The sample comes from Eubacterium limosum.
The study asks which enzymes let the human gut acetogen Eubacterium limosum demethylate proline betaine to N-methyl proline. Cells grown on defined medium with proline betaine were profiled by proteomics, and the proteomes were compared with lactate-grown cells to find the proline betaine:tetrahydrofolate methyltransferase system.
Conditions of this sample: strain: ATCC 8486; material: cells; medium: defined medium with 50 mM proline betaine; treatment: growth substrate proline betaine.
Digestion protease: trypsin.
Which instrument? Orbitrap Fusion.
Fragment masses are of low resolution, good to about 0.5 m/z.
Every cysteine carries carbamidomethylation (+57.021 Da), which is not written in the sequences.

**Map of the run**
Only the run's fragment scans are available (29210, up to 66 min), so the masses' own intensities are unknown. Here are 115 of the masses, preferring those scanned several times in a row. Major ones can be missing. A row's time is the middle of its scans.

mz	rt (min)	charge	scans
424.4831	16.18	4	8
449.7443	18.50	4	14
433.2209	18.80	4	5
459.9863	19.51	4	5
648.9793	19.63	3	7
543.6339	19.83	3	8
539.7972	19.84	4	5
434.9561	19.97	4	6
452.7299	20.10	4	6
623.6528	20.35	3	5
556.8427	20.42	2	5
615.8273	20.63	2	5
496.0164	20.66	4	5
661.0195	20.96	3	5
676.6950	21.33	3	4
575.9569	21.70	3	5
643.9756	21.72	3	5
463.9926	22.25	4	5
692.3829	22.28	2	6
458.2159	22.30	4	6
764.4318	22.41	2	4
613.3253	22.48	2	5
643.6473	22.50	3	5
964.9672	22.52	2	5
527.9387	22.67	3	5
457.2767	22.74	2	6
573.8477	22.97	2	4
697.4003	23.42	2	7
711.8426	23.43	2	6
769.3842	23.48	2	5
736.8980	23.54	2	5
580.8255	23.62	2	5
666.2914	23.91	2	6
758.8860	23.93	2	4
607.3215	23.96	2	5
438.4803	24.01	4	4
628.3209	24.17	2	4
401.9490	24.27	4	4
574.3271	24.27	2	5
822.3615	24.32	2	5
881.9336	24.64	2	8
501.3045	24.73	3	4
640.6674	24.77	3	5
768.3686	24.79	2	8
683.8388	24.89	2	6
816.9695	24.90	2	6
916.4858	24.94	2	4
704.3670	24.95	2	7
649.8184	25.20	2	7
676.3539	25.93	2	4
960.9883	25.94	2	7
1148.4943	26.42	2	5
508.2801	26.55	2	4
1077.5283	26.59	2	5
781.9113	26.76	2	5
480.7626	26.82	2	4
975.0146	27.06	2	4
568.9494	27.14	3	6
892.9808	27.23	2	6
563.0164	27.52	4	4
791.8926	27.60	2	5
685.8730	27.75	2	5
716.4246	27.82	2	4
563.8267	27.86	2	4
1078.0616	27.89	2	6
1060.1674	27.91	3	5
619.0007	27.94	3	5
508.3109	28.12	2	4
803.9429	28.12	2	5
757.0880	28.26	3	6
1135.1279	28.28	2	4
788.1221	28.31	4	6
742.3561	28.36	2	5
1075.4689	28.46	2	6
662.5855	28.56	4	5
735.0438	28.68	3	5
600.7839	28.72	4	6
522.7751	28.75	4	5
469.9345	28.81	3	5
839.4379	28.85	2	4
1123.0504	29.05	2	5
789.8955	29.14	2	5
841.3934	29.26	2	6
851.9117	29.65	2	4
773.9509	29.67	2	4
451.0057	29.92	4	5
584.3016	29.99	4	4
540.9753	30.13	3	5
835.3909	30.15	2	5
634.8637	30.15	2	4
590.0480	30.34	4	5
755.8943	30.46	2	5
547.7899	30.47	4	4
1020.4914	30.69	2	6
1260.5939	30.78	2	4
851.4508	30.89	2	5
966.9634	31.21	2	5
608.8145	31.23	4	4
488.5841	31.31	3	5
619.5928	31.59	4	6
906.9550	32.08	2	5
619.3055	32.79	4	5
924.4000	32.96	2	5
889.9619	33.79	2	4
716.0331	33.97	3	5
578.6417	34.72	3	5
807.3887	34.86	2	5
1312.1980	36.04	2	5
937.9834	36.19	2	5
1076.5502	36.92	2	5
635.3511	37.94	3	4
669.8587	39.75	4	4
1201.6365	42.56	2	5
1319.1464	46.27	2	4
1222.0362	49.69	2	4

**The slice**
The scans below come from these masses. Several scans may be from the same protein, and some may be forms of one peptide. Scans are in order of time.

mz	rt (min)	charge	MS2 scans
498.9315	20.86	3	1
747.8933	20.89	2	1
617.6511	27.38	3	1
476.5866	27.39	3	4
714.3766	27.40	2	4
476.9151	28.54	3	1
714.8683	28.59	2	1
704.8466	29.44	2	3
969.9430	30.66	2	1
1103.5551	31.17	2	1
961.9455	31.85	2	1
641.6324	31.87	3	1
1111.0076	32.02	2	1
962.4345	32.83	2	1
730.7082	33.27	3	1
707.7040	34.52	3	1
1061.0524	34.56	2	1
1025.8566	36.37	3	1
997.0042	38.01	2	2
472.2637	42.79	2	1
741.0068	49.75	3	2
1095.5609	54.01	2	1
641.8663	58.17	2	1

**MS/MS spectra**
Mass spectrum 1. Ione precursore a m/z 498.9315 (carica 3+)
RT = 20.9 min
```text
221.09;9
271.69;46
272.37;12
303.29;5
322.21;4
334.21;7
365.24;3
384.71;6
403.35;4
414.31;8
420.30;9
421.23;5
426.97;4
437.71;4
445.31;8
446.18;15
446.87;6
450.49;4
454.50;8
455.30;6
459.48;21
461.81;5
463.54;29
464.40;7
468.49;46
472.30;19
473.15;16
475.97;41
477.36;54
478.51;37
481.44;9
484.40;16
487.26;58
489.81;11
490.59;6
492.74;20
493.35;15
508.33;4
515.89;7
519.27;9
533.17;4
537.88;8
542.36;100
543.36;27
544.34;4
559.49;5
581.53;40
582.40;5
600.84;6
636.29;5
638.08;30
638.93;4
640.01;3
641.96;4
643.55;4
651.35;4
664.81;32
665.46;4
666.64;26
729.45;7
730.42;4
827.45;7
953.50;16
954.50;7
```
Sequences that fit:
1) YGLSSKDTTPGQIK	0.99
Protein: Pyruvate:ferredoxin oxidoreductase (nifJ, A0AAC9W427)
Marked peaks:
```text
221.09;9 b2+
271.69;46 y5++
272.37;12 ?
303.29;5 ?
322.21;4 ?
334.21;7 b3+
365.24;3 ?
384.71;6 ?
403.35;4 ?
414.31;8 ?
420.30;9 ?
421.23;5 ?
426.97;4 b8++
437.71;4 ?
445.31;8 y4+
446.18;15 ?
446.87;6 ?
450.49;4 ?
454.50;8 ?
455.30;6 ?
459.48;21 ?
461.81;5 ?
463.54;29 ?
464.40;7 ?
468.49;46 b9-H2O++
472.30;19 ?
473.15;16 ?
475.97;41 ?
477.36;54 b9++
478.51;37 ?
481.44;9 ?
484.40;16 ?
487.26;58 ?
489.81;11 ?
490.59;6 ?
492.74;20 ?
493.35;15 parent-H2O+++
508.33;4 b5+
515.89;7 ?
519.27;9 ?
533.17;4 ?
537.88;8 y10++
542.36;100 y5+
543.36;27 y5+ isotope
544.34;4 ?
559.49;5 ?
581.53;40 y11++
582.40;5 ?
600.84;6 ?
636.29;5 b6+
638.08;30 y12++
638.93;4 ?
640.01;3 ?
641.96;4 ?
643.55;4 y6+
651.35;4 ?
664.81;32 ?
665.46;4 ?
666.64;26 y13++
729.45;7 ?
730.42;4 ?
827.45;7 ?
953.50;16 b9+
954.50;7 b9+ isotope
```

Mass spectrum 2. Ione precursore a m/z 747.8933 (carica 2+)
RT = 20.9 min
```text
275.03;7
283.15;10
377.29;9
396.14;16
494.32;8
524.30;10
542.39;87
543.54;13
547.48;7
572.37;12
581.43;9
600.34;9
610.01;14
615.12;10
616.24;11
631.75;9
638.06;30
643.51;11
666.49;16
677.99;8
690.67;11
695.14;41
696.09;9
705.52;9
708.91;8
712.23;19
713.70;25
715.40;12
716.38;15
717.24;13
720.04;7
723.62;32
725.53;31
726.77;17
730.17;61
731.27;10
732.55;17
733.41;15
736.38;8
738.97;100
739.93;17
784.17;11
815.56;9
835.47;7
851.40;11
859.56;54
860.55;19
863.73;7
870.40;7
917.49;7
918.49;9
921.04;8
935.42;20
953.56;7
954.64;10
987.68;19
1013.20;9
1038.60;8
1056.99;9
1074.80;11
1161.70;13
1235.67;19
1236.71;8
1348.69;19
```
Same neutral mass as scan 1, in a different charge state and at about the same time. Recurring here: scan 1's b9+, y5+, y6+, y11++ and y12++.
Sequences that fit:
1) YGLSSKDTTPGQIK	0.99
Protein: Pyruvate:ferredoxin oxidoreductase (nifJ, A0AAC9W427)
Marked peaks:
```text
275.03;7 ?
283.15;10 ?
377.29;9 ?
396.14;16 ?
494.32;8 y9++
524.30;10 y5-H2O+
542.39;87 y5+
543.54;13 y5+ isotope
547.48;7 ?
572.37;12 ?
581.43;9 y11++
600.34;9 ?
610.01;14 ?
615.12;10 ?
616.24;11 ?
631.75;9 ?
638.06;30 y12++
643.51;11 y6+
666.49;16 ?
677.99;8 ?
690.67;11 ?
695.14;41 ?
696.09;9 ?
705.52;9 ?
708.91;8 ?
712.23;19 ?
713.70;25 ?
715.40;12 ?
716.38;15 ?
717.24;13 ?
720.04;7 ?
723.62;32 ?
725.53;31 ?
726.77;17 ?
730.17;61 ?
731.27;10 ?
732.55;17 ?
733.41;15 ?
736.38;8 ?
738.97;100 parent-H2O++
739.93;17 ?
784.17;11 ?
815.56;9 ?
835.47;7 b8-NH3+
851.40;11 ?
859.56;54 y8+
860.55;19 y8+ isotope
863.73;7 ?
870.40;7 ?
917.49;7 ?
918.49;9 ?
921.04;8 ?
935.42;20 b9-H2O+
953.56;7 b9+
954.64;10 ?
987.68;19 y9+
1013.20;9 ?
1038.60;8 ?
1056.99;9 ?
1074.80;11 y10+
1161.70;13 y11+
1235.67;19 b12+
1236.71;8 b12+ isotope
1348.69;19 b13+
```

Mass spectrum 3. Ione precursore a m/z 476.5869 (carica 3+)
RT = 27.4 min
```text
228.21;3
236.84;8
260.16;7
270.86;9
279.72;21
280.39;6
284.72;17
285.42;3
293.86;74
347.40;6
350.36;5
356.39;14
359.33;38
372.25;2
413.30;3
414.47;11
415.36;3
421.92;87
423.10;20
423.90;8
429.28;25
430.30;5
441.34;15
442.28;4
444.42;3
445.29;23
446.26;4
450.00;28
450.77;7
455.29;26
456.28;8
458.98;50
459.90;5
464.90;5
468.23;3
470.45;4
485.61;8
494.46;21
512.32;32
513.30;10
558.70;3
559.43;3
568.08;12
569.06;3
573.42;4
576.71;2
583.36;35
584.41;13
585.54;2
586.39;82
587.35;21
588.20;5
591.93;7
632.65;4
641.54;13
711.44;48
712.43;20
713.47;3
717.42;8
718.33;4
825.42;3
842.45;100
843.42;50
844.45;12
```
Sequences that fit:
1) RTNTIMQAAFFK	0.99
Protein: Pyruvate:ferredoxin oxidoreductase (nifJ, A0AAC9W427)
Marked peaks:
```text
228.21;3 ?
236.84;8 ?
260.16;7 ?
270.86;9 ?
279.72;21 ?
280.39;6 ?
284.72;17 ?
285.42;3 ?
293.86;74 b5++
347.40;6 ?
350.36;5 ?
356.39;14 y6++
359.33;38 b6++
372.25;2 b3+
413.30;3 ?
414.47;11 b7-H2O++
415.36;3 ?
421.92;87 y7++
423.10;20 ?
423.90;8 ?
429.28;25 ?
430.30;5 ?
441.34;15 y3+
442.28;4 y3+ isotope
444.42;3 ?
445.29;23 a4+
446.26;4 ?
450.00;28 b8-H2O++
450.77;7 ?
455.29;26 b4-H2O+
456.28;8 ?
458.98;50 b8++
459.90;5 ?
464.90;5 ?
468.23;3 ?
470.45;4 ?
485.61;8 ?
494.46;21 b9++
512.32;32 y4+
513.30;10 y4+ isotope
558.70;3 ?
559.43;3 ?
568.08;12 b10++
569.06;3 ?
573.42;4 ?
576.71;2 ?
583.36;35 y5+
584.41;13 y5+ isotope
585.54;2 ?
586.39;82 b5+
587.35;21 b5+ isotope
588.20;5 ?
591.93;7 ?
632.65;4 ?
641.54;13 b11++
711.44;48 y6+
712.43;20 y6+ isotope
713.47;3 ?
717.42;8 b6+
718.33;4 b6+ isotope
825.42;3 ?
842.45;100 y7+
843.42;50 y7+ isotope
844.45;12 ?
```

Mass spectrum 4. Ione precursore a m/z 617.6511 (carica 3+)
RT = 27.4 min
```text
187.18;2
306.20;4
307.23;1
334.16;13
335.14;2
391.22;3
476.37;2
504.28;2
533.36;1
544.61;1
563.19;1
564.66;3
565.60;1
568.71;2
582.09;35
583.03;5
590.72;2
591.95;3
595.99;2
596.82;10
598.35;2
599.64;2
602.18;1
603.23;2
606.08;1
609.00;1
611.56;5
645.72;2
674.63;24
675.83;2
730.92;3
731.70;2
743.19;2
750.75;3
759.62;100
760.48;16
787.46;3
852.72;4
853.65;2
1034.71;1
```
Sequences that fit:
1) FWGLGSDGTVGANKNSIK	0.90
Protein: Pyruvate:ferredoxin oxidoreductase (nifJ, A0AAC9W427)
Marked peaks:
```text
187.18;2 ?
306.20;4 a2+
307.23;1 ?
334.16;13 b2+
335.14;2 ?
391.22;3 b3+
476.37;2 ?
504.28;2 ?
533.36;1 ?
544.61;1 ?
563.19;1 ?
564.66;3 ?
565.60;1 ?
568.71;2 y17+++
582.09;35 ?
583.03;5 ?
590.72;2 ?
591.95;3 ?
595.99;2 ?
596.82;10 ?
598.35;2 ?
599.64;2 ?
602.18;1 ?
603.23;2 ?
606.08;1 ?
609.00;1 ?
611.56;5 ?
645.72;2 ?
674.63;24 y14++
675.83;2 ?
730.92;3 y15++
731.70;2 ?
743.19;2 ?
750.75;3 ?
759.62;100 y16++
760.48;16 ?
787.46;3 b16-H2O++
852.72;4 ?
853.65;2 ?
1034.71;1 ?
```

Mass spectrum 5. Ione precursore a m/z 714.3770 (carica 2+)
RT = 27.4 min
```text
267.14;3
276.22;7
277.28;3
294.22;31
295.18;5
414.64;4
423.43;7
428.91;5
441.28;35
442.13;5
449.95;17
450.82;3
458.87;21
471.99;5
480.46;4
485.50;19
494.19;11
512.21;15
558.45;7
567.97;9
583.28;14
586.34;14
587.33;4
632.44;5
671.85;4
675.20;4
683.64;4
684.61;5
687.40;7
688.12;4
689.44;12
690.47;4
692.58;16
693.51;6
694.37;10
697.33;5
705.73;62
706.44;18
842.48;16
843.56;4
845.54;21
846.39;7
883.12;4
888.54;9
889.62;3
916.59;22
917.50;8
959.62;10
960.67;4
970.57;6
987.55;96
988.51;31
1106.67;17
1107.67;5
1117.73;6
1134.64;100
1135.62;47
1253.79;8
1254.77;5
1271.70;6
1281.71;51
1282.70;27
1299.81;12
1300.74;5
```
The same neutral mass as scan 3, at another charge and at about the same time. Recurring here: that scan's b5+, b8++, b10++, y3+, y4+, y5+ and y7+.
Sequences that fit:
1) RTNTIMQAAFFK	0.99
Protein: Pyruvate:ferredoxin oxidoreductase (nifJ, A0AAC9W427)
Marked peaks:
```text
267.14;3 ?
276.22;7 y2-H2O+
277.28;3 ?
294.22;31 y2+
295.18;5 ?
414.64;4 ?
423.43;7 ?
428.91;5 ?
441.28;35 y3+
442.13;5 y3+ isotope
449.95;17 b8-H2O++
450.82;3 ?
458.87;21 b8++
471.99;5 ?
480.46;4 ?
485.50;19 ?
494.19;11 y4-H2O+ or b9++
512.21;15 y4+
558.45;7 a5+
567.97;9 b10++
583.28;14 y5+
586.34;14 b5+
587.33;4 b5+ isotope
632.44;5 ?
671.85;4 ?
675.20;4 ?
683.64;4 ?
684.61;5 ?
687.40;7 ?
688.12;4 ?
689.44;12 a6+
690.47;4 ?
692.58;16 ?
693.51;6 ?
694.37;10 y6-NH3+
697.33;5 ?
705.73;62 parent-H2O++
706.44;18 ?
842.48;16 y7+
843.56;4 y7+ isotope
845.54;21 b7+
846.39;7 b7+ isotope
883.12;4 ?
888.54;9 a8+
889.62;3 ?
916.59;22 b8+
917.50;8 b8+ isotope
959.62;10 ?
960.67;4 ?
970.57;6 b9-NH3+
987.55;96 b9+
988.51;31 b9+ isotope
1106.67;17 ?
1107.67;5 ?
1117.73;6 b10-NH3+
1134.64;100 b10+
1135.62;47 b10+ isotope
1253.79;8 ?
1254.77;5 ?
1271.70;6 y11+
1281.71;51 b11+
1282.70;27 b11+ isotope
1299.81;12 ?
1300.74;5 ?
```

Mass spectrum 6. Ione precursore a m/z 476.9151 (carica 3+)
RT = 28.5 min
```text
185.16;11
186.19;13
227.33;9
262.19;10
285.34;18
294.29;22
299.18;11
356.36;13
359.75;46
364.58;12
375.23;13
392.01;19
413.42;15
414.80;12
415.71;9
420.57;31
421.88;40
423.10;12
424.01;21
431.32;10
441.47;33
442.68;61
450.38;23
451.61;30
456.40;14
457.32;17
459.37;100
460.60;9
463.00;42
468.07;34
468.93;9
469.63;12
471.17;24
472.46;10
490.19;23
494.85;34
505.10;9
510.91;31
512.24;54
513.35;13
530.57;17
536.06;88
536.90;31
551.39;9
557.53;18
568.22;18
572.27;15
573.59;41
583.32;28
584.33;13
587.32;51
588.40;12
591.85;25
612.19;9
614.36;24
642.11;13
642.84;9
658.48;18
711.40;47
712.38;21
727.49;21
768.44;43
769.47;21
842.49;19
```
Relative to scan 5, this peptide measures about 0.98 Da heavier. The peaks in common include that scan's b8++, b10++, y4+, y5+ and y7+.
Sequences that fit:
1) RTN(deam)TIMQAAFFK	0.90
Protein: Pyruvate:ferredoxin oxidoreductase (nifJ, A0AAC9W427)
Marked peaks:
```text
185.16;11 ?
186.19;13 ?
227.33;9 ?
262.19;10 ?
285.34;18 ?
294.29;22 y2+ or b5++
299.18;11 ?
356.36;13 y6++
359.75;46 b6++
364.58;12 ?
375.23;13 ?
392.01;19 ?
413.42;15 ?
414.80;12 ?
415.71;9 ?
420.57;31 ?
421.88;40 y7++
423.10;12 ?
424.01;21 b7++
431.32;10 ?
441.47;33 ?
442.68;61 ?
450.38;23 b8-H2O++
451.61;30 ?
456.40;14 ?
457.32;17 ?
459.37;100 b8++
460.60;9 ?
463.00;42 ?
468.07;34 ?
468.93;9 ?
469.63;12 ?
471.17;24 parent-H2O+++
472.46;10 ?
490.19;23 ?
494.85;34 b9++
505.10;9 ?
510.91;31 ?
512.24;54 y4+
513.35;13 y4+ isotope
530.57;17 ?
536.06;88 ?
536.90;31 ?
551.39;9 ?
557.53;18 ?
568.22;18 b10++
572.27;15 ?
573.59;41 ?
583.32;28 y5+
584.33;13 y5+ isotope
587.32;51 b5+
588.40;12 b5+ isotope
591.85;25 ?
612.19;9 ?
614.36;24 ?
642.11;13 b11++
642.84;9 ?
658.48;18 ?
711.40;47 y6+
712.38;21 y6+ isotope
727.49;21 ?
768.44;43 ?
769.47;21 ?
842.49;19 y7+
```

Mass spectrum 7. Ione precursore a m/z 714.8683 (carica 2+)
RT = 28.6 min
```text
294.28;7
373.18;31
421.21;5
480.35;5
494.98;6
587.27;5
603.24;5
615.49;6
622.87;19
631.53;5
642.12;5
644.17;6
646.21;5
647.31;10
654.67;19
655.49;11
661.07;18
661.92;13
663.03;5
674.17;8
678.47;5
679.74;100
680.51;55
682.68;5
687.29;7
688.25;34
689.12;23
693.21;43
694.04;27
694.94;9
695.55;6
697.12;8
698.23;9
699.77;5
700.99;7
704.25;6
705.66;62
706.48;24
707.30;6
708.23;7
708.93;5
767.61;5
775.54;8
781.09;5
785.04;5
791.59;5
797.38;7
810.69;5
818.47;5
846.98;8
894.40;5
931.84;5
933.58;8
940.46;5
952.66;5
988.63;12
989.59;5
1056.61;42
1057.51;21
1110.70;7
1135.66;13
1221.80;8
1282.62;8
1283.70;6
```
Sequences that fit: unidentified

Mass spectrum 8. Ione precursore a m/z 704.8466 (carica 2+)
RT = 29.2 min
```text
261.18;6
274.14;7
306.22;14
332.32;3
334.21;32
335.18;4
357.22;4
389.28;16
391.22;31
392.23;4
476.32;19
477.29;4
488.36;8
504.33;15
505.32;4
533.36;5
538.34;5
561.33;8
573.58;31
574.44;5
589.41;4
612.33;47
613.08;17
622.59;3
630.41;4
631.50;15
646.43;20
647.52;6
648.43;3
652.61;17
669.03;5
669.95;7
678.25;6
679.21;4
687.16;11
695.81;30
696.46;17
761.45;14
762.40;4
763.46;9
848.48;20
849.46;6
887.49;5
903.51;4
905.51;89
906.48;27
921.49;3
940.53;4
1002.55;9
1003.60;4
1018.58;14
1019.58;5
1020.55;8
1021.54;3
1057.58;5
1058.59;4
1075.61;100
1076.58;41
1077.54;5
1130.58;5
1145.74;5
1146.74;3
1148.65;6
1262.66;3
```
Compared with scan 4, this peptide measures about 442.25 Da lighter. Shared peaks include scan 4's b2+ and b3+. Moved by the same mass, divided by the ion's charge: scan 4's y16++ to 538.34 (y12++ here).
Sequences that fit:
1) FWGLGSDGTVGANK	0.99
Protein: Pyruvate:ferredoxin oxidoreductase (nifJ, A0AAC9W427)
Marked peaks:
```text
261.18;6 y2+
274.14;7 ?
306.22;14 a2+
332.32;3 y3+
334.21;32 b2+
335.18;4 ?
357.22;4 ?
389.28;16 y4+
391.22;31 b3+
392.23;4 b3+ isotope
476.32;19 a4+
477.29;4 ?
488.36;8 y5+
504.33;15 b4+
505.32;4 b4+ isotope
533.36;5 a5+
538.34;5 y12++
561.33;8 b5+
573.58;31 ?
574.44;5 ?
589.41;4 y6+
612.33;47 ?
613.08;17 ?
622.59;3 ?
630.41;4 b6-H2O+
631.50;15 y13++
646.43;20 y7+
647.52;6 y7+ isotope
648.43;3 ?
652.61;17 ?
669.03;5 ?
669.95;7 ?
678.25;6 ?
679.21;4 ?
687.16;11 ?
695.81;30 parent-H2O++
696.46;17 ?
761.45;14 y8+
762.40;4 y8+ isotope
763.46;9 b7+
848.48;20 y9+
849.46;6 y9+ isotope
887.49;5 y10-H2O+
903.51;4 b9-H2O+
905.51;89 y10+
906.48;27 y10+ isotope
921.49;3 b9+
940.53;4 ?
1002.55;9 b10-H2O+
1003.60;4 b10-H2O+ isotope
1018.58;14 y11+
1019.58;5 y11+ isotope
1020.55;8 b10+
1021.54;3 b10+ isotope
1057.58;5 y12-H2O+
1058.59;4 ?
1075.61;100 y12+
1076.58;41 y12+ isotope
1077.54;5 b11+
1130.58;5 b12-H2O+
1145.74;5 ?
1146.74;3 ?
1148.65;6 b12+
1262.66;3 b13+
```

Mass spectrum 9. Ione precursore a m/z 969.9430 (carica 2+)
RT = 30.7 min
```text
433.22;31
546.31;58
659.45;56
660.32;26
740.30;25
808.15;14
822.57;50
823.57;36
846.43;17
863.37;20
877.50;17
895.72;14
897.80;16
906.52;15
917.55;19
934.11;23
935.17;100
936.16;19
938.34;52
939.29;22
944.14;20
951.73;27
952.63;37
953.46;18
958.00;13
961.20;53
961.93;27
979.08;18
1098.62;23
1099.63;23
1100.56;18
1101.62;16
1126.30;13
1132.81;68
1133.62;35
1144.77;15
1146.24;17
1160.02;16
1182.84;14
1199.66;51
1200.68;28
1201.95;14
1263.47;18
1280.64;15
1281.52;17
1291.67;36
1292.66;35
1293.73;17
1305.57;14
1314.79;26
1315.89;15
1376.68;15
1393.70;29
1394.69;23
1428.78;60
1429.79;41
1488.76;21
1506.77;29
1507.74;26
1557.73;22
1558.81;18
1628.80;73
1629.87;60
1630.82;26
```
Sequences that fit:
1) YM(ox)AENDTEFYIINATK	0.99
Protein: Pyruvate:ferredoxin oxidoreductase (nifJ, A0AAC9W427)
Marked peaks:
```text
433.22;31 y4+
546.31;58 y5+
659.45;56 y6+
660.32;26 y6+ isotope
740.30;25 b6+
808.15;14 ?
822.57;50 y7+
823.57;36 ?
846.43;17 ?
863.37;20 ?
877.50;17 ?
895.72;14 ?
897.80;16 ?
906.52;15 ?
917.55;19 ?
934.11;23 ?
935.17;100 ?
936.16;19 ?
938.34;52 ?
939.29;22 ?
944.14;20 ?
951.73;27 ?
952.63;37 ?
953.46;18 ?
958.00;13 ?
961.20;53 parent-H2O++
961.93;27 ?
979.08;18 ?
1098.62;23 y9+
1099.63;23 ?
1100.56;18 ?
1101.62;16 ?
1126.30;13 ?
1132.81;68 ?
1133.62;35 ?
1144.77;15 ?
1146.24;17 ?
1160.02;16 ?
1182.84;14 ?
1199.66;51 y10+
1200.68;28 y10+ isotope
1201.95;14 ?
1263.47;18 b10-NH3+
1280.64;15 b10+
1281.52;17 ?
1291.67;36 ?
1292.66;35 ?
1293.73;17 ?
1305.57;14 ?
1314.79;26 y11+
1315.89;15 y11+ isotope
1376.68;15 b11-NH3+
1393.70;29 b11+
1394.69;23 b11+ isotope
1428.78;60 y12+
1429.79;41 y12+ isotope
1488.76;21 b12-H2O+
1506.77;29 b12+
1507.74;26 b12+ isotope
1557.73;22 y13+
1558.81;18 y13+ isotope
1628.80;73 y14+
1629.87;60 y14+ isotope
1630.82;26 ?
```

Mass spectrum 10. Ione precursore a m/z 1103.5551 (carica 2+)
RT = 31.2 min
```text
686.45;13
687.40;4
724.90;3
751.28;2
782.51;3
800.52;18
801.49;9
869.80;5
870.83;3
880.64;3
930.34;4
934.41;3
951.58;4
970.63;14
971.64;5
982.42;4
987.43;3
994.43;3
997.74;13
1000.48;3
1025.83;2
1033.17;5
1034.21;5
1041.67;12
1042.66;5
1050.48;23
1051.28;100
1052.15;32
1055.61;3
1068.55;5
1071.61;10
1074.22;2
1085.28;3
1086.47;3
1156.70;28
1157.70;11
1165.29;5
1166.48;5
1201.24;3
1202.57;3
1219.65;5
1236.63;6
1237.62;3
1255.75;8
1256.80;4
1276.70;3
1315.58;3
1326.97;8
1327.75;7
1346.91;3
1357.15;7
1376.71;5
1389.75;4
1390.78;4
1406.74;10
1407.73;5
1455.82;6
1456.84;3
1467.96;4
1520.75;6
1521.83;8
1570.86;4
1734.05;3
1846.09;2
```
Sequences that fit:
1) IVNM(ox)NYEAVDAGINPDILTK	0.99
Protein: Pyruvate:ferredoxin oxidoreductase (nifJ, A0AAC9W427)
Marked peaks:
```text
686.45;13 y6+
687.40;4 y6+ isotope
724.90;3 ?
751.28;2 b6+
782.51;3 y7-H2O+
800.52;18 y7+
801.49;9 y7+ isotope
869.80;5 ?
870.83;3 ?
880.64;3 ?
930.34;4 ?
934.41;3 b8-NH3+
951.58;4 b8+
970.63;14 y9+
971.64;5 y9+ isotope
982.42;4 ?
987.43;3 ?
994.43;3 ?
997.74;13 y18++
1000.48;3 ?
1025.83;2 ?
1033.17;5 ?
1034.21;5 ?
1041.67;12 y10+
1042.66;5 y10+ isotope
1050.48;23 b9+
1051.28;100 ?
1052.15;32 ?
1055.61;3 ?
1068.55;5 ?
1071.61;10 ?
1074.22;2 ?
1085.28;3 ?
1086.47;3 ?
1156.70;28 y11+
1157.70;11 y11+ isotope
1165.29;5 ?
1166.48;5 ?
1201.24;3 ?
1202.57;3 ?
1219.65;5 b11-NH3+
1236.63;6 b11+
1237.62;3 b11+ isotope
1255.75;8 y12+
1256.80;4 y12+ isotope
1276.70;3 b12-NH3+
1315.58;3 ?
1326.97;8 ?
1327.75;7 ?
1346.91;3 ?
1357.15;7 ?
1376.71;5 ?
1389.75;4 b13-NH3+
1390.78;4 b13-NH3+ isotope
1406.74;10 b13+
1407.73;5 b13+ isotope
1455.82;6 y14+
1456.84;3 y14+ isotope
1467.96;4 ?
1520.75;6 b14+
1521.83;8 b14+ isotope
1570.86;4 ?
1734.05;3 ?
1846.09;2 ?
```

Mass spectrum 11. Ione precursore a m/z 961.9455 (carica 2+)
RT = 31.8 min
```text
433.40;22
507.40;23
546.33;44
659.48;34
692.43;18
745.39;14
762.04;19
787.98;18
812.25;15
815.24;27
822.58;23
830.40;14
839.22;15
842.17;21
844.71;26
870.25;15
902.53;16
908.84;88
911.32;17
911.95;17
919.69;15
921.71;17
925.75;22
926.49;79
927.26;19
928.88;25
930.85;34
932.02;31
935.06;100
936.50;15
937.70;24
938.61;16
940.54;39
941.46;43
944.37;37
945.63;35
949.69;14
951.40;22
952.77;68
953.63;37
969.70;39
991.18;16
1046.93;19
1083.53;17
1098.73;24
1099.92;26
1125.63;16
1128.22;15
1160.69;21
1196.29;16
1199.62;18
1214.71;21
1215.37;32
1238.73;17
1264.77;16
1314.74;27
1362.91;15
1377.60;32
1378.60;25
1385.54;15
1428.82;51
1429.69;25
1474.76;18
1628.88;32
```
Relative to scan 9, the neutral mass is about 15.99 Da lighter. Shared peaks include that scan's y5+, y6+, y7+, y9+, y10+, y11+, y12+ and y14+. Moved by the same mass: scan 9's b11+ to 1377.60.
Sequences that fit:
1) YMAENDTEFYIINATK	0.99
Protein: Pyruvate:ferredoxin oxidoreductase (nifJ, A0AAC9W427)
Marked peaks:
```text
433.40;22 y4+
507.40;23 ?
546.33;44 y5+
659.48;34 y6+
692.43;18 ?
745.39;14 ?
762.04;19 ?
787.98;18 ?
812.25;15 ?
815.24;27 y14++
822.58;23 y7+
830.40;14 ?
839.22;15 ?
842.17;21 ?
844.71;26 ?
870.25;15 ?
902.53;16 ?
908.84;88 ?
911.32;17 ?
911.95;17 ?
919.69;15 ?
921.71;17 ?
925.75;22 ?
926.49;79 ?
927.26;19 ?
928.88;25 ?
930.85;34 ?
932.02;31 ?
935.06;100 ?
936.50;15 b8-H2O+
937.70;24 ?
938.61;16 ?
940.54;39 ?
941.46;43 ?
944.37;37 ?
945.63;35 ?
949.69;14 ?
951.40;22 ?
952.77;68 parent-H2O++
953.63;37 ?
969.70;39 y8+
991.18;16 ?
1046.93;19 ?
1083.53;17 b9-H2O+
1098.73;24 y9+
1099.92;26 ?
1125.63;16 ?
1128.22;15 ?
1160.69;21 ?
1196.29;16 ?
1199.62;18 y10+
1214.71;21 ?
1215.37;32 ?
1238.73;17 ?
1264.77;16 ?
1314.74;27 y11+
1362.91;15 ?
1377.60;32 b11+
1378.60;25 b11+ isotope
1385.54;15 ?
1428.82;51 y12+
1429.69;25 y12+ isotope
1474.76;18 ?
1628.88;32 y14+
```

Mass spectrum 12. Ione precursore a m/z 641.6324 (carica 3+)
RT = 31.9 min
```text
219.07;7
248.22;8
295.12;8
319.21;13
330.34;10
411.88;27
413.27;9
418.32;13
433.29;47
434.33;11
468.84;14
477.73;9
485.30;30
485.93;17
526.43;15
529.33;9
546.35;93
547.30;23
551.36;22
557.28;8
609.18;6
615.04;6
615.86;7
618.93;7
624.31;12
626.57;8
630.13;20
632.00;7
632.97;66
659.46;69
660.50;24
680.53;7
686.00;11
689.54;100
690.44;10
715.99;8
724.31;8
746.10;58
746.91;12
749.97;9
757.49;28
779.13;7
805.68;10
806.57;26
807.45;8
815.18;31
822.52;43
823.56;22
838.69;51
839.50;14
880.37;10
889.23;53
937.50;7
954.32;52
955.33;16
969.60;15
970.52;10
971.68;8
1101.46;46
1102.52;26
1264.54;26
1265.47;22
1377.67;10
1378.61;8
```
The same neutral mass as scan 11, at another charge and at about the same time. Shared peaks include scan 11's b11+, y4+, y5+, y6+, y7+, y8+ and y14++.
Sequences that fit:
1) YMAENDTEFYIINATK	0.99
Protein: Pyruvate:ferredoxin oxidoreductase (nifJ, A0AAC9W427)
Marked peaks:
```text
219.07;7 ?
248.22;8 y2+
295.12;8 b2+
319.21;13 y3+
330.34;10 y6++
411.88;27 y7++
413.27;9 b7++
418.32;13 ?
433.29;47 y4+
434.33;11 y4+ isotope
468.84;14 b8-H2O++
477.73;9 b8++
485.30;30 y8++
485.93;17 ?
526.43;15 ?
529.33;9 y5-NH3+
546.35;93 y5+
547.30;23 y5+ isotope
551.36;22 b9++
557.28;8 ?
609.18;6 b5+
615.04;6 ?
615.86;7 ?
618.93;7 ?
624.31;12 ?
626.57;8 ?
630.13;20 ?
632.00;7 ?
632.97;66 b10++
659.46;69 y6+
660.50;24 y6+ isotope
680.53;7 b11-H2O++
686.00;11 ?
689.54;100 b11++
690.44;10 ?
715.99;8 ?
724.31;8 b6+
746.10;58 b12++
746.91;12 ?
749.97;9 ?
757.49;28 ?
779.13;7 ?
805.68;10 ?
806.57;26 ?
807.45;8 ?
815.18;31 y14++
822.52;43 y7+
823.56;22 y7+ isotope
838.69;51 b14++
839.50;14 ?
880.37;10 ?
889.23;53 b15++
937.50;7 b8-NH3+
954.32;52 b8+
955.33;16 b8+ isotope
969.60;15 y8+
970.52;10 y8+ isotope
971.68;8 ?
1101.46;46 b9+
1102.52;26 b9+ isotope
1264.54;26 b10+
1265.47;22 b10+ isotope
1377.67;10 b11+
1378.61;8 b11+ isotope
```

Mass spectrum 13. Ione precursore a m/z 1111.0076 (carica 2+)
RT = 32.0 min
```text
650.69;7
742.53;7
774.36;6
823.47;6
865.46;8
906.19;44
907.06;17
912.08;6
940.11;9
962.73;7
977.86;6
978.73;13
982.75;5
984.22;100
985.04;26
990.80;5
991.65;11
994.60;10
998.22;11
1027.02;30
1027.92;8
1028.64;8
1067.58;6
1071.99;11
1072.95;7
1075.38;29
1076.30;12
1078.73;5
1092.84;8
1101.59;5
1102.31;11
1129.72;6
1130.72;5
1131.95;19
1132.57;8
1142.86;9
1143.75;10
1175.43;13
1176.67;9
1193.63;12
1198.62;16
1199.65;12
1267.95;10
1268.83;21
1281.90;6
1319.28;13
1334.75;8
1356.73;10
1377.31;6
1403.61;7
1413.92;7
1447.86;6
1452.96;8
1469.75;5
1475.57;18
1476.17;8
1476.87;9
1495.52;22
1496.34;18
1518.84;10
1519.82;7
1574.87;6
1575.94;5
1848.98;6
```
Sequences that fit:
1) IIGDHTDLYAQGYFDYDSK	0.90
Protein: Pyruvate:ferredoxin oxidoreductase (nifJ, A0AAC9W427)
Marked peaks:
```text
650.69;7 ?
742.53;7 ?
774.36;6 y6+
823.47;6 ?
865.46;8 b8+
906.19;44 ?
907.06;17 ?
912.08;6 y15++
940.11;9 ?
962.73;7 ?
977.86;6 ?
978.73;13 ?
982.75;5 ?
984.22;100 ?
985.04;26 ?
990.80;5 ?
991.65;11 ?
994.60;10 y8+ or b17++
998.22;11 y17++
1027.02;30 ?
1027.92;8 ?
1028.64;8 b9+
1067.58;6 ?
1071.99;11 ?
1072.95;7 ?
1075.38;29 ?
1076.30;12 ?
1078.73;5 ?
1092.84;8 ?
1101.59;5 ?
1102.31;11 parent-H2O++
1129.72;6 ?
1130.72;5 ?
1131.95;19 ?
1132.57;8 ?
1142.86;9 ?
1143.75;10 ?
1175.43;13 y10-H2O+
1176.67;9 ?
1193.63;12 y10+
1198.62;16 ?
1199.65;12 ?
1267.95;10 ?
1268.83;21 ?
1281.90;6 ?
1319.28;13 ?
1334.75;8 ?
1356.73;10 y11+
1377.31;6 ?
1403.61;7 ?
1413.92;7 ?
1447.86;6 b13+
1452.96;8 ?
1469.75;5 y12+
1475.57;18 ?
1476.17;8 ?
1476.87;9 ?
1495.52;22 ?
1496.34;18 ?
1518.84;10 ?
1519.82;7 ?
1574.87;6 ?
1575.94;5 ?
1848.98;6 ?
```

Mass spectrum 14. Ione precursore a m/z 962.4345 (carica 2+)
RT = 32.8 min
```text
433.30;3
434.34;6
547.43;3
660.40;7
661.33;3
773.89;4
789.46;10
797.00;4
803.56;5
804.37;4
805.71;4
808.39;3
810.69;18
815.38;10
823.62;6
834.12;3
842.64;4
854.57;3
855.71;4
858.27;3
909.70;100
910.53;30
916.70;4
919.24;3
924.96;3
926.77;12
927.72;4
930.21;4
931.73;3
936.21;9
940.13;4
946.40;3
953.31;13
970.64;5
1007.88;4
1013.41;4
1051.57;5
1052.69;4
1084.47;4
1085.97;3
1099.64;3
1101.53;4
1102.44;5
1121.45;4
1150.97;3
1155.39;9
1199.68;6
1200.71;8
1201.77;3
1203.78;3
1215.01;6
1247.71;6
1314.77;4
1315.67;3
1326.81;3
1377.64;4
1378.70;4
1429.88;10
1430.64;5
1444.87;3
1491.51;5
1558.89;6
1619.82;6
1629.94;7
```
Compared with scan 12, this peptide measures about 0.98 Da heavier. Shared peaks include that scan's b9+, b11+ and y14++.
Sequences that fit:
1) YMAENDTEFYIIN(deam)ATK	0.80
Protein: Pyruvate:ferredoxin oxidoreductase (nifJ, A0AAC9W427), if the peptide is right
Marked peaks:
```text
433.30;3 ?
434.34;6 y4+
547.43;3 y5+
660.40;7 y6+
661.33;3 y6+ isotope
773.89;4 ?
789.46;10 ?
797.00;4 ?
803.56;5 ?
804.37;4 ?
805.71;4 ?
808.39;3 b7-NH3+
810.69;18 ?
815.38;10 y14++
823.62;6 y7+
834.12;3 ?
842.64;4 ?
854.57;3 ?
855.71;4 ?
858.27;3 ?
909.70;100 ?
910.53;30 ?
916.70;4 ?
919.24;3 ?
924.96;3 ?
926.77;12 ?
927.72;4 ?
930.21;4 ?
931.73;3 ?
936.21;9 ?
940.13;4 ?
946.40;3 ?
953.31;13 parent-H2O++
970.64;5 y8+
1007.88;4 ?
1013.41;4 ?
1051.57;5 ?
1052.69;4 ?
1084.47;4 b9-NH3+
1085.97;3 ?
1099.64;3 y9+
1101.53;4 b9+
1102.44;5 ?
1121.45;4 ?
1150.97;3 ?
1155.39;9 ?
1199.68;6 ?
1200.71;8 y10+
1201.77;3 y10+ isotope
1203.78;3 ?
1215.01;6 ?
1247.71;6 ?
1314.77;4 ?
1315.67;3 ?
1326.81;3 ?
1377.64;4 b11+
1378.70;4 b11+ isotope
1429.88;10 y12+
1430.64;5 ?
1444.87;3 ?
1491.51;5 ?
1558.89;6 y13+
1619.82;6 ?
1629.94;7 y14+
```

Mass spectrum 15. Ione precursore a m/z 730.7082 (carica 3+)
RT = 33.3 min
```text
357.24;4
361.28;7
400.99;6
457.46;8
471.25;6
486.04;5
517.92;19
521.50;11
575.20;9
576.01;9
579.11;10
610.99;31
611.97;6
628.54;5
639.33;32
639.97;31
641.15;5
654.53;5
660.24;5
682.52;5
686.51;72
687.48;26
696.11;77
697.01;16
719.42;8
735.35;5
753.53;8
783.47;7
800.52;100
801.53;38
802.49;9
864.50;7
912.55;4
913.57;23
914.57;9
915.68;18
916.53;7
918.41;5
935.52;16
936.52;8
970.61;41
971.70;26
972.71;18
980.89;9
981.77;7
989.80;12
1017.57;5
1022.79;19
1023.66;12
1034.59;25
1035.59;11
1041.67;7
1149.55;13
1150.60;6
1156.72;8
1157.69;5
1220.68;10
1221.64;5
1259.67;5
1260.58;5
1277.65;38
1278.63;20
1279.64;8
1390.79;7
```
Relative to scan 10, the neutral mass is about 15.99 Da lighter. Shared peaks include that scan's y6+, y7+, y9+, y10+ and y11+. Shifted by that mass: that scan's b6+ to 735.35, b8+ to 935.52, b9+ to 1034.59, b11+ to 1220.68, b13+ to 1390.79.
Sequences that fit:
1) IVNMNYEAVDAGINPDILTK	0.99
Protein: Pyruvate:ferredoxin oxidoreductase (nifJ, A0AAC9W427)
Marked peaks:
```text
357.24;4 ?
361.28;7 y3+
400.99;6 y7++
457.46;8 y8++ or y4-NH3+
471.25;6 ?
486.04;5 y9++
517.92;19 b9++
521.50;11 y10++
575.20;9 b10++
576.01;9 ?
579.11;10 y11++
610.99;31 b11++
611.97;6 ?
628.54;5 y12++
639.33;32 b12++
639.97;31 ?
641.15;5 ?
654.53;5 ?
660.24;5 ?
682.52;5 ?
686.51;72 y6+
687.48;26 y6+ isotope
696.11;77 b13++
697.01;16 ?
719.42;8 y14-H2O++
735.35;5 b6+
753.53;8 ?
783.47;7 y7-NH3+
800.52;100 y7+
801.53;38 ?
802.49;9 ?
864.50;7 b7+
912.55;4 ?
913.57;23 y8+
914.57;9 y8+ isotope
915.68;18 b17++
916.53;7 ?
918.41;5 b8-NH3+
935.52;16 b8+
936.52;8 b8+ isotope
970.61;41 y9+
971.70;26 y9+ isotope
972.71;18 ?
980.89;9 ?
981.77;7 ?
989.80;12 y18++
1017.57;5 b9-NH3+
1022.79;19 b19++
1023.66;12 ?
1034.59;25 b9+
1035.59;11 b9+ isotope
1041.67;7 y10+
1149.55;13 b10+
1150.60;6 b10+ isotope
1156.72;8 y11+
1157.69;5 y11+ isotope
1220.68;10 b11+
1221.64;5 b11+ isotope
1259.67;5 b12-H2O+
1260.58;5 b12-NH3+
1277.65;38 b12+
1278.63;20 b12+ isotope
1279.64;8 ?
1390.79;7 b13+
```

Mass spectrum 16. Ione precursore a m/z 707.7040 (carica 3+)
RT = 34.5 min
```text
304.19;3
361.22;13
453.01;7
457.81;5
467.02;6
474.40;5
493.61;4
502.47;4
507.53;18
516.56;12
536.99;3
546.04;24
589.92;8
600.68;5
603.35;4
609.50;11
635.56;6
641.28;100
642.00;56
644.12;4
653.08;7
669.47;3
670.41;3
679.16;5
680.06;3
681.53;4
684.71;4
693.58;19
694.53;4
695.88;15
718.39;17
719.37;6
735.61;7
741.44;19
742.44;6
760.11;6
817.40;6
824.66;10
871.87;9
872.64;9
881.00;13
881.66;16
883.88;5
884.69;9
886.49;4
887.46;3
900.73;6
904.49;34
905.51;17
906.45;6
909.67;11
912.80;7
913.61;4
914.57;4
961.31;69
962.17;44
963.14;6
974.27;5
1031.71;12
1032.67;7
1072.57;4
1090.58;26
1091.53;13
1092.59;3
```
Sequences that fit:
1) KGGTFLLNTVWSVDELGER	0.99
Protein: Pyruvate:ferredoxin oxidoreductase (nifJ, A0AAC9W427)
Marked peaks:
```text
304.19;3 y2+
361.22;13 y3+
453.01;7 ?
457.81;5 ?
467.02;6 ?
474.40;5 y4+
493.61;4 ?
502.47;4 ?
507.53;18 b10-H2O++
516.56;12 b10++
536.99;3 ?
546.04;24 y9++
589.92;8 ?
600.68;5 ?
603.35;4 y5+
609.50;11 b11++
635.56;6 ?
641.28;100 ?
642.00;56 ?
644.12;4 ?
653.08;7 b12++
669.47;3 ?
670.41;3 ?
679.16;5 ?
680.06;3 ?
681.53;4 ?
684.71;4 ?
693.58;19 b13-H2O++
694.53;4 ?
695.88;15 ?
718.39;17 y6+
719.37;6 y6+ isotope
735.61;7 ?
741.44;19 ?
742.44;6 ?
760.11;6 ?
817.40;6 y7+
824.66;10 b15++
871.87;9 ?
872.64;9 ?
881.00;13 ?
881.66;16 ?
883.88;5 ?
884.69;9 ?
886.49;4 y8-H2O+
887.46;3 ?
900.73;6 ?
904.49;34 y8+
905.51;17 y8+ isotope
906.45;6 ?
909.67;11 b17++
912.80;7 ?
913.61;4 ?
914.57;4 b9-H2O+
961.31;69 ?
962.17;44 ?
963.14;6 ?
974.27;5 ?
1031.71;12 b10+
1032.67;7 b10+ isotope
1072.57;4 y9-H2O+
1090.58;26 y9+
1091.53;13 y9+ isotope
1092.59;3 ?
```

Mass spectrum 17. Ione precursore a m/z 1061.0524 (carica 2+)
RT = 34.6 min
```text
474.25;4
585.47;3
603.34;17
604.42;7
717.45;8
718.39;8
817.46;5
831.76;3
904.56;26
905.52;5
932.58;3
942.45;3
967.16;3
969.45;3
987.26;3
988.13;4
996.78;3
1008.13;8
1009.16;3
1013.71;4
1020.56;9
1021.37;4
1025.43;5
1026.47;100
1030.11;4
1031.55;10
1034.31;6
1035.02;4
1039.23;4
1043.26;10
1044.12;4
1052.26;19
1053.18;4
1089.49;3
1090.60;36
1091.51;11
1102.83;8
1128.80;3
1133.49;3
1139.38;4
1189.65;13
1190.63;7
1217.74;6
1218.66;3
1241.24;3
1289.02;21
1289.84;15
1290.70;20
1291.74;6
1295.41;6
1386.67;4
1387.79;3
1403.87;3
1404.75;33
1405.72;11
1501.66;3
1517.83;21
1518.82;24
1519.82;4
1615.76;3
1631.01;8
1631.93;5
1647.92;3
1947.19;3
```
The same neutral mass as scan 16, at another charge and at about the same time. Recurring here: that scan's b10+, y5+, y6+, y7+, y8+ and y9+.
Sequences that fit:
1) KGGTFLLNTVWSVDELGER	0.99
Protein: Pyruvate:ferredoxin oxidoreductase (nifJ, A0AAC9W427)
Marked peaks:
```text
474.25;4 ?
585.47;3 y5-H2O+
603.34;17 y5+
604.42;7 b6+
717.45;8 b7+
718.39;8 y6+
817.46;5 y7+
831.76;3 ?
904.56;26 y8+
905.52;5 y8+ isotope
932.58;3 b9+
942.45;3 ?
967.16;3 ?
969.45;3 ?
987.26;3 ?
988.13;4 ?
996.78;3 ?
1008.13;8 ?
1009.16;3 ?
1013.71;4 b10-H2O+
1020.56;9 ?
1021.37;4 ?
1025.43;5 ?
1026.47;100 ?
1030.11;4 ?
1031.55;10 b10+
1034.31;6 ?
1035.02;4 ?
1039.23;4 ?
1043.26;10 ?
1044.12;4 ?
1052.26;19 parent-H2O++
1053.18;4 ?
1089.49;3 ?
1090.60;36 y9+
1091.51;11 y9+ isotope
1102.83;8 ?
1128.80;3 ?
1133.49;3 ?
1139.38;4 ?
1189.65;13 y10+
1190.63;7 y10+ isotope
1217.74;6 b11+
1218.66;3 b11+ isotope
1241.24;3 ?
1289.02;21 ?
1289.84;15 ?
1290.70;20 y11+
1291.74;6 y11+ isotope
1295.41;6 ?
1386.67;4 ?
1387.79;3 ?
1403.87;3 b13+
1404.75;33 y12+
1405.72;11 y12+ isotope
1501.66;3 ?
1517.83;21 y13+
1518.82;24 b14+
1519.82;4 b14+ isotope
1615.76;3 ?
1631.01;8 ?
1631.93;5 ?
1647.92;3 b15+
1947.19;3 b18+
```

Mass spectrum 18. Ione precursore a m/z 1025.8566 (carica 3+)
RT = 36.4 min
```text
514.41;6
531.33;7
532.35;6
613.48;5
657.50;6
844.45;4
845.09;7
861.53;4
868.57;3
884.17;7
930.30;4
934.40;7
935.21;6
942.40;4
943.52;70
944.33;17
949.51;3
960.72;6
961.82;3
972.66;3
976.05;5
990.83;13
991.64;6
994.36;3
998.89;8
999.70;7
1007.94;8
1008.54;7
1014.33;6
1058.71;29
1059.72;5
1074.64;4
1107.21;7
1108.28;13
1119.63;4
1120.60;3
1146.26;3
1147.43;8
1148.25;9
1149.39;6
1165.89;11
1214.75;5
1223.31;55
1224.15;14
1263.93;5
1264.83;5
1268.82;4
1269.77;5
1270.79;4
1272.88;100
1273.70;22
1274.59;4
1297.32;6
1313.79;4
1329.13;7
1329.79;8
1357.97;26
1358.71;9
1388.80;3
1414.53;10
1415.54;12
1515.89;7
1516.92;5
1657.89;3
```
Sequences that fit:
1) FTIGIVDDVTFTNLEVTDNIHTVPEGTK	0.90
Protein: Pyruvate:ferredoxin oxidoreductase (nifJ, A0AAC9W427)
Marked peaks:
```text
514.41;6 ?
531.33;7 y5+
532.35;6 ?
613.48;5 ?
657.50;6 ?
844.45;4 ?
845.09;7 ?
861.53;4 b8+
868.57;3 y8+
884.17;7 y16++
930.30;4 ?
934.40;7 y17++
935.21;6 ?
942.40;4 b9-H2O+
943.52;70 y26+++
944.33;17 ?
949.51;3 ?
960.72;6 ?
961.82;3 ?
972.66;3 ?
976.05;5 ?
990.83;13 b18++
991.64;6 ?
994.36;3 ?
998.89;8 y18-H2O++
999.70;7 ?
1007.94;8 y18++
1008.54;7 ?
1014.33;6 ?
1058.71;29 y19++
1059.72;5 ?
1074.64;4 ?
1107.21;7 ?
1108.28;13 y20++
1119.63;4 ?
1120.60;3 ?
1146.26;3 ?
1147.43;8 ?
1148.25;9 ?
1149.39;6 ?
1165.89;11 y21++
1214.75;5 ?
1223.31;55 y22++
1224.15;14 ?
1263.93;5 ?
1264.83;5 ?
1268.82;4 ?
1269.77;5 ?
1270.79;4 ?
1272.88;100 y23++
1273.70;22 ?
1274.59;4 ?
1297.32;6 ?
1313.79;4 ?
1329.13;7 y24++
1329.79;8 ?
1357.97;26 y25++
1358.71;9 ?
1388.80;3 ?
1414.53;10 y26++ or b26++
1415.54;12 ?
1515.89;7 ?
1516.92;5 ?
1657.89;3 ?
```

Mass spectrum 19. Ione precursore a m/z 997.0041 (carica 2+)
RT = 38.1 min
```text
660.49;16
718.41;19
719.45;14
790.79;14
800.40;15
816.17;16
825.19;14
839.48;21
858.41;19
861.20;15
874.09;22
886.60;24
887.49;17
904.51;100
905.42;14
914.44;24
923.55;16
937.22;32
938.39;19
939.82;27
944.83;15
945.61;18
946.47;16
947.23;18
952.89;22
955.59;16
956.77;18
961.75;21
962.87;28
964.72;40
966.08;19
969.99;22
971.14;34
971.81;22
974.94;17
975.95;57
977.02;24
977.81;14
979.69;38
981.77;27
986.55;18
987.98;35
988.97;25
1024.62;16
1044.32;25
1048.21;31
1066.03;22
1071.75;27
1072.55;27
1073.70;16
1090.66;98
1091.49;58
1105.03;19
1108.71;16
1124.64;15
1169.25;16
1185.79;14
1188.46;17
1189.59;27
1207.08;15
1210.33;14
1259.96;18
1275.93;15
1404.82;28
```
Against scan 16, the neutral mass is about 128.10 Da lighter. The peaks in common include scan 16's y6+, y8+ and y9+.
Sequences that fit:
1) GGTFLLNTVWSVDELGER	0.90
Protein: Pyruvate:ferredoxin oxidoreductase (nifJ, A0AAC9W427)
Marked peaks:
```text
660.49;16 ?
718.41;19 y6+
719.45;14 ?
790.79;14 ?
800.40;15 ?
816.17;16 y14++
825.19;14 ?
839.48;21 ?
858.41;19 ?
861.20;15 ?
874.09;22 ?
886.60;24 b9-NH3+ or y8-H2O+
887.49;17 ?
904.51;100 y8+
905.42;14 y8+ isotope
914.44;24 ?
923.55;16 ?
937.22;32 ?
938.39;19 ?
939.82;27 ?
944.83;15 ?
945.61;18 ?
946.47;16 ?
947.23;18 ?
952.89;22 ?
955.59;16 ?
956.77;18 ?
961.75;21 ?
962.87;28 ?
964.72;40 ?
966.08;19 ?
969.99;22 ?
971.14;34 ?
971.81;22 ?
974.94;17 ?
975.95;57 ?
977.02;24 ?
977.81;14 ?
979.69;38 ?
981.77;27 ?
986.55;18 ?
987.98;35 parent-H2O++
988.97;25 ?
1024.62;16 ?
1044.32;25 ?
1048.21;31 ?
1066.03;22 ?
1071.75;27 b10-H2O+
1072.55;27 ?
1073.70;16 ?
1090.66;98 y9+
1091.49;58 y9+ isotope
1105.03;19 ?
1108.71;16 ?
1124.64;15 ?
1169.25;16 ?
1185.79;14 ?
1188.46;17 ?
1189.59;27 y10+
1207.08;15 ?
1210.33;14 ?
1259.96;18 ?
1275.93;15 b12+
1404.82;28 y12+
```

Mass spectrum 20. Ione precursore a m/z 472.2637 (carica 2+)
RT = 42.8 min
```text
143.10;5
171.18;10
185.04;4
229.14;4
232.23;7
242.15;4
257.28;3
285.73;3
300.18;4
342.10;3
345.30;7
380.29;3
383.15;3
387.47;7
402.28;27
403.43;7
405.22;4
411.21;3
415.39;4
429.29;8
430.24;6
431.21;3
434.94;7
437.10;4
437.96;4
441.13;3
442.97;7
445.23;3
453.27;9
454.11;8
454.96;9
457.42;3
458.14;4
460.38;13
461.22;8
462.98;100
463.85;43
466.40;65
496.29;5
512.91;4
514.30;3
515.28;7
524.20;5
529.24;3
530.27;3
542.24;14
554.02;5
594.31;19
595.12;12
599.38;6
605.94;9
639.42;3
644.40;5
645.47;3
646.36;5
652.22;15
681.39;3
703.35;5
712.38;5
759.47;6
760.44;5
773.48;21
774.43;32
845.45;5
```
Sequences that fit:
1) VAEEIGLGR	0.99
Protein: Pyruvate:ferredoxin oxidoreductase (nifJ, A0AAC9W427)
Marked peaks:
```text
143.10;5 a2+
171.18;10 b2+
185.04;4 ?
229.14;4 ?
232.23;7 y2+
242.15;4 ?
257.28;3 ?
285.73;3 ?
300.18;4 b3+
342.10;3 ?
345.30;7 y3+
380.29;3 ?
383.15;3 ?
387.47;7 ?
402.28;27 y4+
403.43;7 y4+ isotope
405.22;4 ?
411.21;3 b4-H2O+
415.39;4 ?
429.29;8 b4+
430.24;6 ?
431.21;3 ?
434.94;7 ?
437.10;4 ?
437.96;4 ?
441.13;3 ?
442.97;7 ?
445.23;3 ?
453.27;9 ?
454.11;8 ?
454.96;9 ?
457.42;3 ?
458.14;4 ?
460.38;13 ?
461.22;8 ?
462.98;100 parent-H2O++
463.85;43 ?
466.40;65 ?
496.29;5 ?
512.91;4 ?
514.30;3 a5+
515.28;7 ?
524.20;5 ?
529.24;3 ?
530.27;3 ?
542.24;14 b5+
554.02;5 ?
594.31;19 ?
595.12;12 ?
599.38;6 b6+
605.94;9 ?
639.42;3 ?
644.40;5 y6+
645.47;3 ?
646.36;5 ?
652.22;15 ?
681.39;3 ?
703.35;5 ?
712.38;5 b7+
759.47;6 ?
760.44;5 ?
773.48;21 y7+
774.43;32 ?
845.45;5 ?
```

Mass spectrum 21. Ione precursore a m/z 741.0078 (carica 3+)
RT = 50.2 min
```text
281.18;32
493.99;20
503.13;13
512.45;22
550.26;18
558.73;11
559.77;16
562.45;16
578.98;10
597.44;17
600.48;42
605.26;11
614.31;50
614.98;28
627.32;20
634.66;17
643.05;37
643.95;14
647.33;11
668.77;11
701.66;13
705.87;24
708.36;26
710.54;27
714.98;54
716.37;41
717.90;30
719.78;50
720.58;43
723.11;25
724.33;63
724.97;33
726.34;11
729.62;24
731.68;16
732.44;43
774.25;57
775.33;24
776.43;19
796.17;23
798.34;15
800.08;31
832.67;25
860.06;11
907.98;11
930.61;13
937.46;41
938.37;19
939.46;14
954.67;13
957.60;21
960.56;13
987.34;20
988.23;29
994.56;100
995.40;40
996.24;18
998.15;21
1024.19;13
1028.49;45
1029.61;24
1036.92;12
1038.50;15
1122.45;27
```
Same neutral mass as scan 13, at another charge, but 18 min later. The peaks in common include scan 13's b9+, y6+ and y17++.
Sequences that fit:
1) IIGDHTDLYAQGYFDYDSK	0.90
Protein: Pyruvate:ferredoxin oxidoreductase (nifJ, A0AAC9W427)
Marked peaks:
```text
281.18;32 ?
493.99;20 ?
503.13;13 ?
512.45;22 ?
550.26;18 b10++
558.73;11 ?
559.77;16 ?
562.45;16 ?
578.98;10 ?
597.44;17 y10++
600.48;42 ?
605.26;11 ?
614.31;50 b11++
614.98;28 ?
627.32;20 y5+
634.66;17 ?
643.05;37 b12++
643.95;14 ?
647.33;11 ?
668.77;11 ?
701.66;13 ?
705.87;24 ?
708.36;26 ?
710.54;27 ?
714.98;54 ?
716.37;41 ?
717.90;30 ?
719.78;50 ?
720.58;43 ?
723.11;25 ?
724.33;63 b13++
724.97;33 ?
726.34;11 ?
729.62;24 ?
731.68;16 ?
732.44;43 ?
774.25;57 y6+
775.33;24 y6+ isotope
776.43;19 ?
796.17;23 ?
798.34;15 b14++
800.08;31 ?
832.67;25 ?
860.06;11 ?
907.98;11 ?
930.61;13 ?
937.46;41 y7+
938.37;19 y7+ isotope
939.46;14 ?
954.67;13 ?
957.60;21 ?
960.56;13 ?
987.34;20 ?
988.23;29 ?
994.56;100 b17++ or y8+
995.40;40 ?
996.24;18 ?
998.15;21 y17++
1024.19;13 ?
1028.49;45 b9+
1029.61;24 b9+ isotope
1036.92;12 ?
1038.50;15 ?
1122.45;27 y9+
```

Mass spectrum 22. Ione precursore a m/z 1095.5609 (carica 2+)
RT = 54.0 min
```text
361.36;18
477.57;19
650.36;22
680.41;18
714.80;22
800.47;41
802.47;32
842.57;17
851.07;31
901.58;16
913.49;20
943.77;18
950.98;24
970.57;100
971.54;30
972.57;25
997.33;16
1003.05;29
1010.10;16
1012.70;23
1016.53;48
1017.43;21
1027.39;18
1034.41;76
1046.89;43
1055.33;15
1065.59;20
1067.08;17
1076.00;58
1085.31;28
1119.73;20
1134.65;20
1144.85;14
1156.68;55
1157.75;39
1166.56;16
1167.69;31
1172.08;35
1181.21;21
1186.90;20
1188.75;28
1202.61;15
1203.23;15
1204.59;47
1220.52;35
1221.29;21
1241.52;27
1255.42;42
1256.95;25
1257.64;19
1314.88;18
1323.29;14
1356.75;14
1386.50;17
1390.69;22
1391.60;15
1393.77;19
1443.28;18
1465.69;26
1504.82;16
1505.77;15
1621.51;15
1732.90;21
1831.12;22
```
Same neutral mass as scan 15, at another charge, but 21 min later. Recurring here: that scan's b9+, b11+, b13+, y3+, y7+, y8+, y9+ and y11+.
Sequences that fit:
1) IVNMNYEAVDAGINPDILTK	0.90
Protein: Pyruvate:ferredoxin oxidoreductase (nifJ, A0AAC9W427)
Marked peaks:
```text
361.36;18 y3+
477.57;19 ?
650.36;22 ?
680.41;18 ?
714.80;22 ?
800.47;41 y7+
802.47;32 ?
842.57;17 ?
851.07;31 ?
901.58;16 ?
913.49;20 y8+
943.77;18 ?
950.98;24 ?
970.57;100 y9+
971.54;30 y9+ isotope
972.57;25 ?
997.33;16 ?
1003.05;29 ?
1010.10;16 ?
1012.70;23 ?
1016.53;48 b9-H2O+
1017.43;21 ?
1027.39;18 ?
1034.41;76 b9+
1046.89;43 ?
1055.33;15 ?
1065.59;20 ?
1067.08;17 ?
1076.00;58 ?
1085.31;28 ?
1119.73;20 ?
1134.65;20 ?
1144.85;14 ?
1156.68;55 y11+
1157.75;39 y11+ isotope
1166.56;16 ?
1167.69;31 ?
1172.08;35 ?
1181.21;21 ?
1186.90;20 ?
1188.75;28 ?
1202.61;15 b11-H2O+
1203.23;15 ?
1204.59;47 ?
1220.52;35 b11+
1221.29;21 ?
1241.52;27 ?
1255.42;42 y12+
1256.95;25 ?
1257.64;19 ?
1314.88;18 ?
1323.29;14 ?
1356.75;14 ?
1386.50;17 ?
1390.69;22 b13+
1391.60;15 b13+ isotope
1393.77;19 ?
1443.28;18 ?
1465.69;26 ?
1504.82;16 b14+
1505.77;15 b14+ isotope
1621.51;15 ?
1732.90;21 y16+
1831.12;22 ?
```

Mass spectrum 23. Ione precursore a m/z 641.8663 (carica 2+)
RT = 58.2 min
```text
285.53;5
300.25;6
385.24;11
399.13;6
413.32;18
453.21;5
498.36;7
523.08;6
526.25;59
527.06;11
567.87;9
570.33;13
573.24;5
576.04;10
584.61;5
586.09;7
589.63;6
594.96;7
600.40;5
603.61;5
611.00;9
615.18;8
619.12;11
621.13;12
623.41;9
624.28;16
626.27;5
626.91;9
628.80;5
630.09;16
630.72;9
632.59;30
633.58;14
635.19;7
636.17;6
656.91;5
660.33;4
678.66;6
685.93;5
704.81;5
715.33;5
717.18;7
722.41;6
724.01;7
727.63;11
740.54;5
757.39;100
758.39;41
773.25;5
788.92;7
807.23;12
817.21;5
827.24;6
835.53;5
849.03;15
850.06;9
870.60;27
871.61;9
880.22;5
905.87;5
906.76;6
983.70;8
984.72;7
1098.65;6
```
Sequences that fit:
1) LADIIPIDDAVK	0.90
Protein: Pyruvate:ferredoxin oxidoreductase (nifJ, A0AAC9W427)
Marked peaks:
```text
285.53;5 ?
300.25;6 ?
385.24;11 a4+
399.13;6 ?
413.32;18 b4+
453.21;5 ?
498.36;7 a5+
523.08;6 ?
526.25;59 b5+
527.06;11 b5+ isotope
567.87;9 ?
570.33;13 ?
573.24;5 ?
576.04;10 ?
584.61;5 ?
586.09;7 ?
589.63;6 ?
594.96;7 ?
600.40;5 ?
603.61;5 ?
611.00;9 ?
615.18;8 ?
619.12;11 ?
621.13;12 ?
623.41;9 b6+
624.28;16 ?
626.27;5 ?
626.91;9 ?
628.80;5 ?
630.09;16 ?
630.72;9 ?
632.59;30 ?
633.58;14 ?
635.19;7 ?
636.17;6 ?
656.91;5 ?
660.33;4 y6+
678.66;6 ?
685.93;5 ?
704.81;5 ?
715.33;5 ?
717.18;7 ?
722.41;6 ?
724.01;7 ?
727.63;11 ?
740.54;5 ?
757.39;100 y7+
758.39;41 y7+ isotope
773.25;5 ?
788.92;7 ?
807.23;12 ?
817.21;5 ?
827.24;6 ?
835.53;5 ?
849.03;15 ?
850.06;9 ?
870.60;27 y8+
871.61;9 y8+ isotope
880.22;5 ?
905.87;5 ?
906.76;6 ?
983.70;8 y9+
984.72;7 ?
1098.65;6 y10+
```

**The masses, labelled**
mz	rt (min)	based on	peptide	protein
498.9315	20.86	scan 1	YGLSSKDTTPGQIK	nifJ
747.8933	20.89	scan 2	YGLSSKDTTPGQIK	nifJ
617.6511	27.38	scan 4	FWGLGSDGTVGANKNSIK	nifJ
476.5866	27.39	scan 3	RTNTIMQAAFFK	nifJ
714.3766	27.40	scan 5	RTNTIMQAAFFK	nifJ
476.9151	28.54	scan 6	RTN(deam)TIMQAAFFK	nifJ
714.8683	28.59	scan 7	no label	-
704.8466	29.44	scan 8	FWGLGSDGTVGANK	nifJ
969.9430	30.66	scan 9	YM(ox)AENDTEFYIINATK	nifJ
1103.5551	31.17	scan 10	IVNM(ox)NYEAVDAGINPDILTK	nifJ
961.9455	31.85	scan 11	YMAENDTEFYIINATK	nifJ
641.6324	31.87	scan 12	YMAENDTEFYIINATK	nifJ
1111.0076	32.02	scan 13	IIGDHTDLYAQGYFDYDSK	nifJ
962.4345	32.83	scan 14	YMAENDTEFYIIN(deam)ATK (uncertain)	nifJ, if the peptide is right
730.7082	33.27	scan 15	IVNMNYEAVDAGINPDILTK	nifJ
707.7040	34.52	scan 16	KGGTFLLNTVWSVDELGER	nifJ
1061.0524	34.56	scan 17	KGGTFLLNTVWSVDELGER	nifJ
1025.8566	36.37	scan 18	FTIGIVDDVTFTNLEVTDNIHTVPEGTK	nifJ
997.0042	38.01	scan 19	GGTFLLNTVWSVDELGER	nifJ
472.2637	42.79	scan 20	VAEEIGLGR	nifJ
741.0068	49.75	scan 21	IIGDHTDLYAQGYFDYDSK	nifJ
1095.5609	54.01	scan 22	IVNMNYEAVDAGINPDILTK	nifJ
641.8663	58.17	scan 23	LADIIPIDDAVK	nifJ

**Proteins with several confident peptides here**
- Scans 1, 2, 3, 4, 5, 6, 8, 9, 10, 11, 12, 13, 15, 16, 17, 18, 19, 20, 21, 22 and 23: 12 peptides of Pyruvate:ferredoxin oxidoreductase (nifJ, A0AAC9W427). These scans cover residues 362-375, 390-417, 421-457, 505-523, 531-579 and 596-615 of its 1178 residues. Scan 14 may belong here too.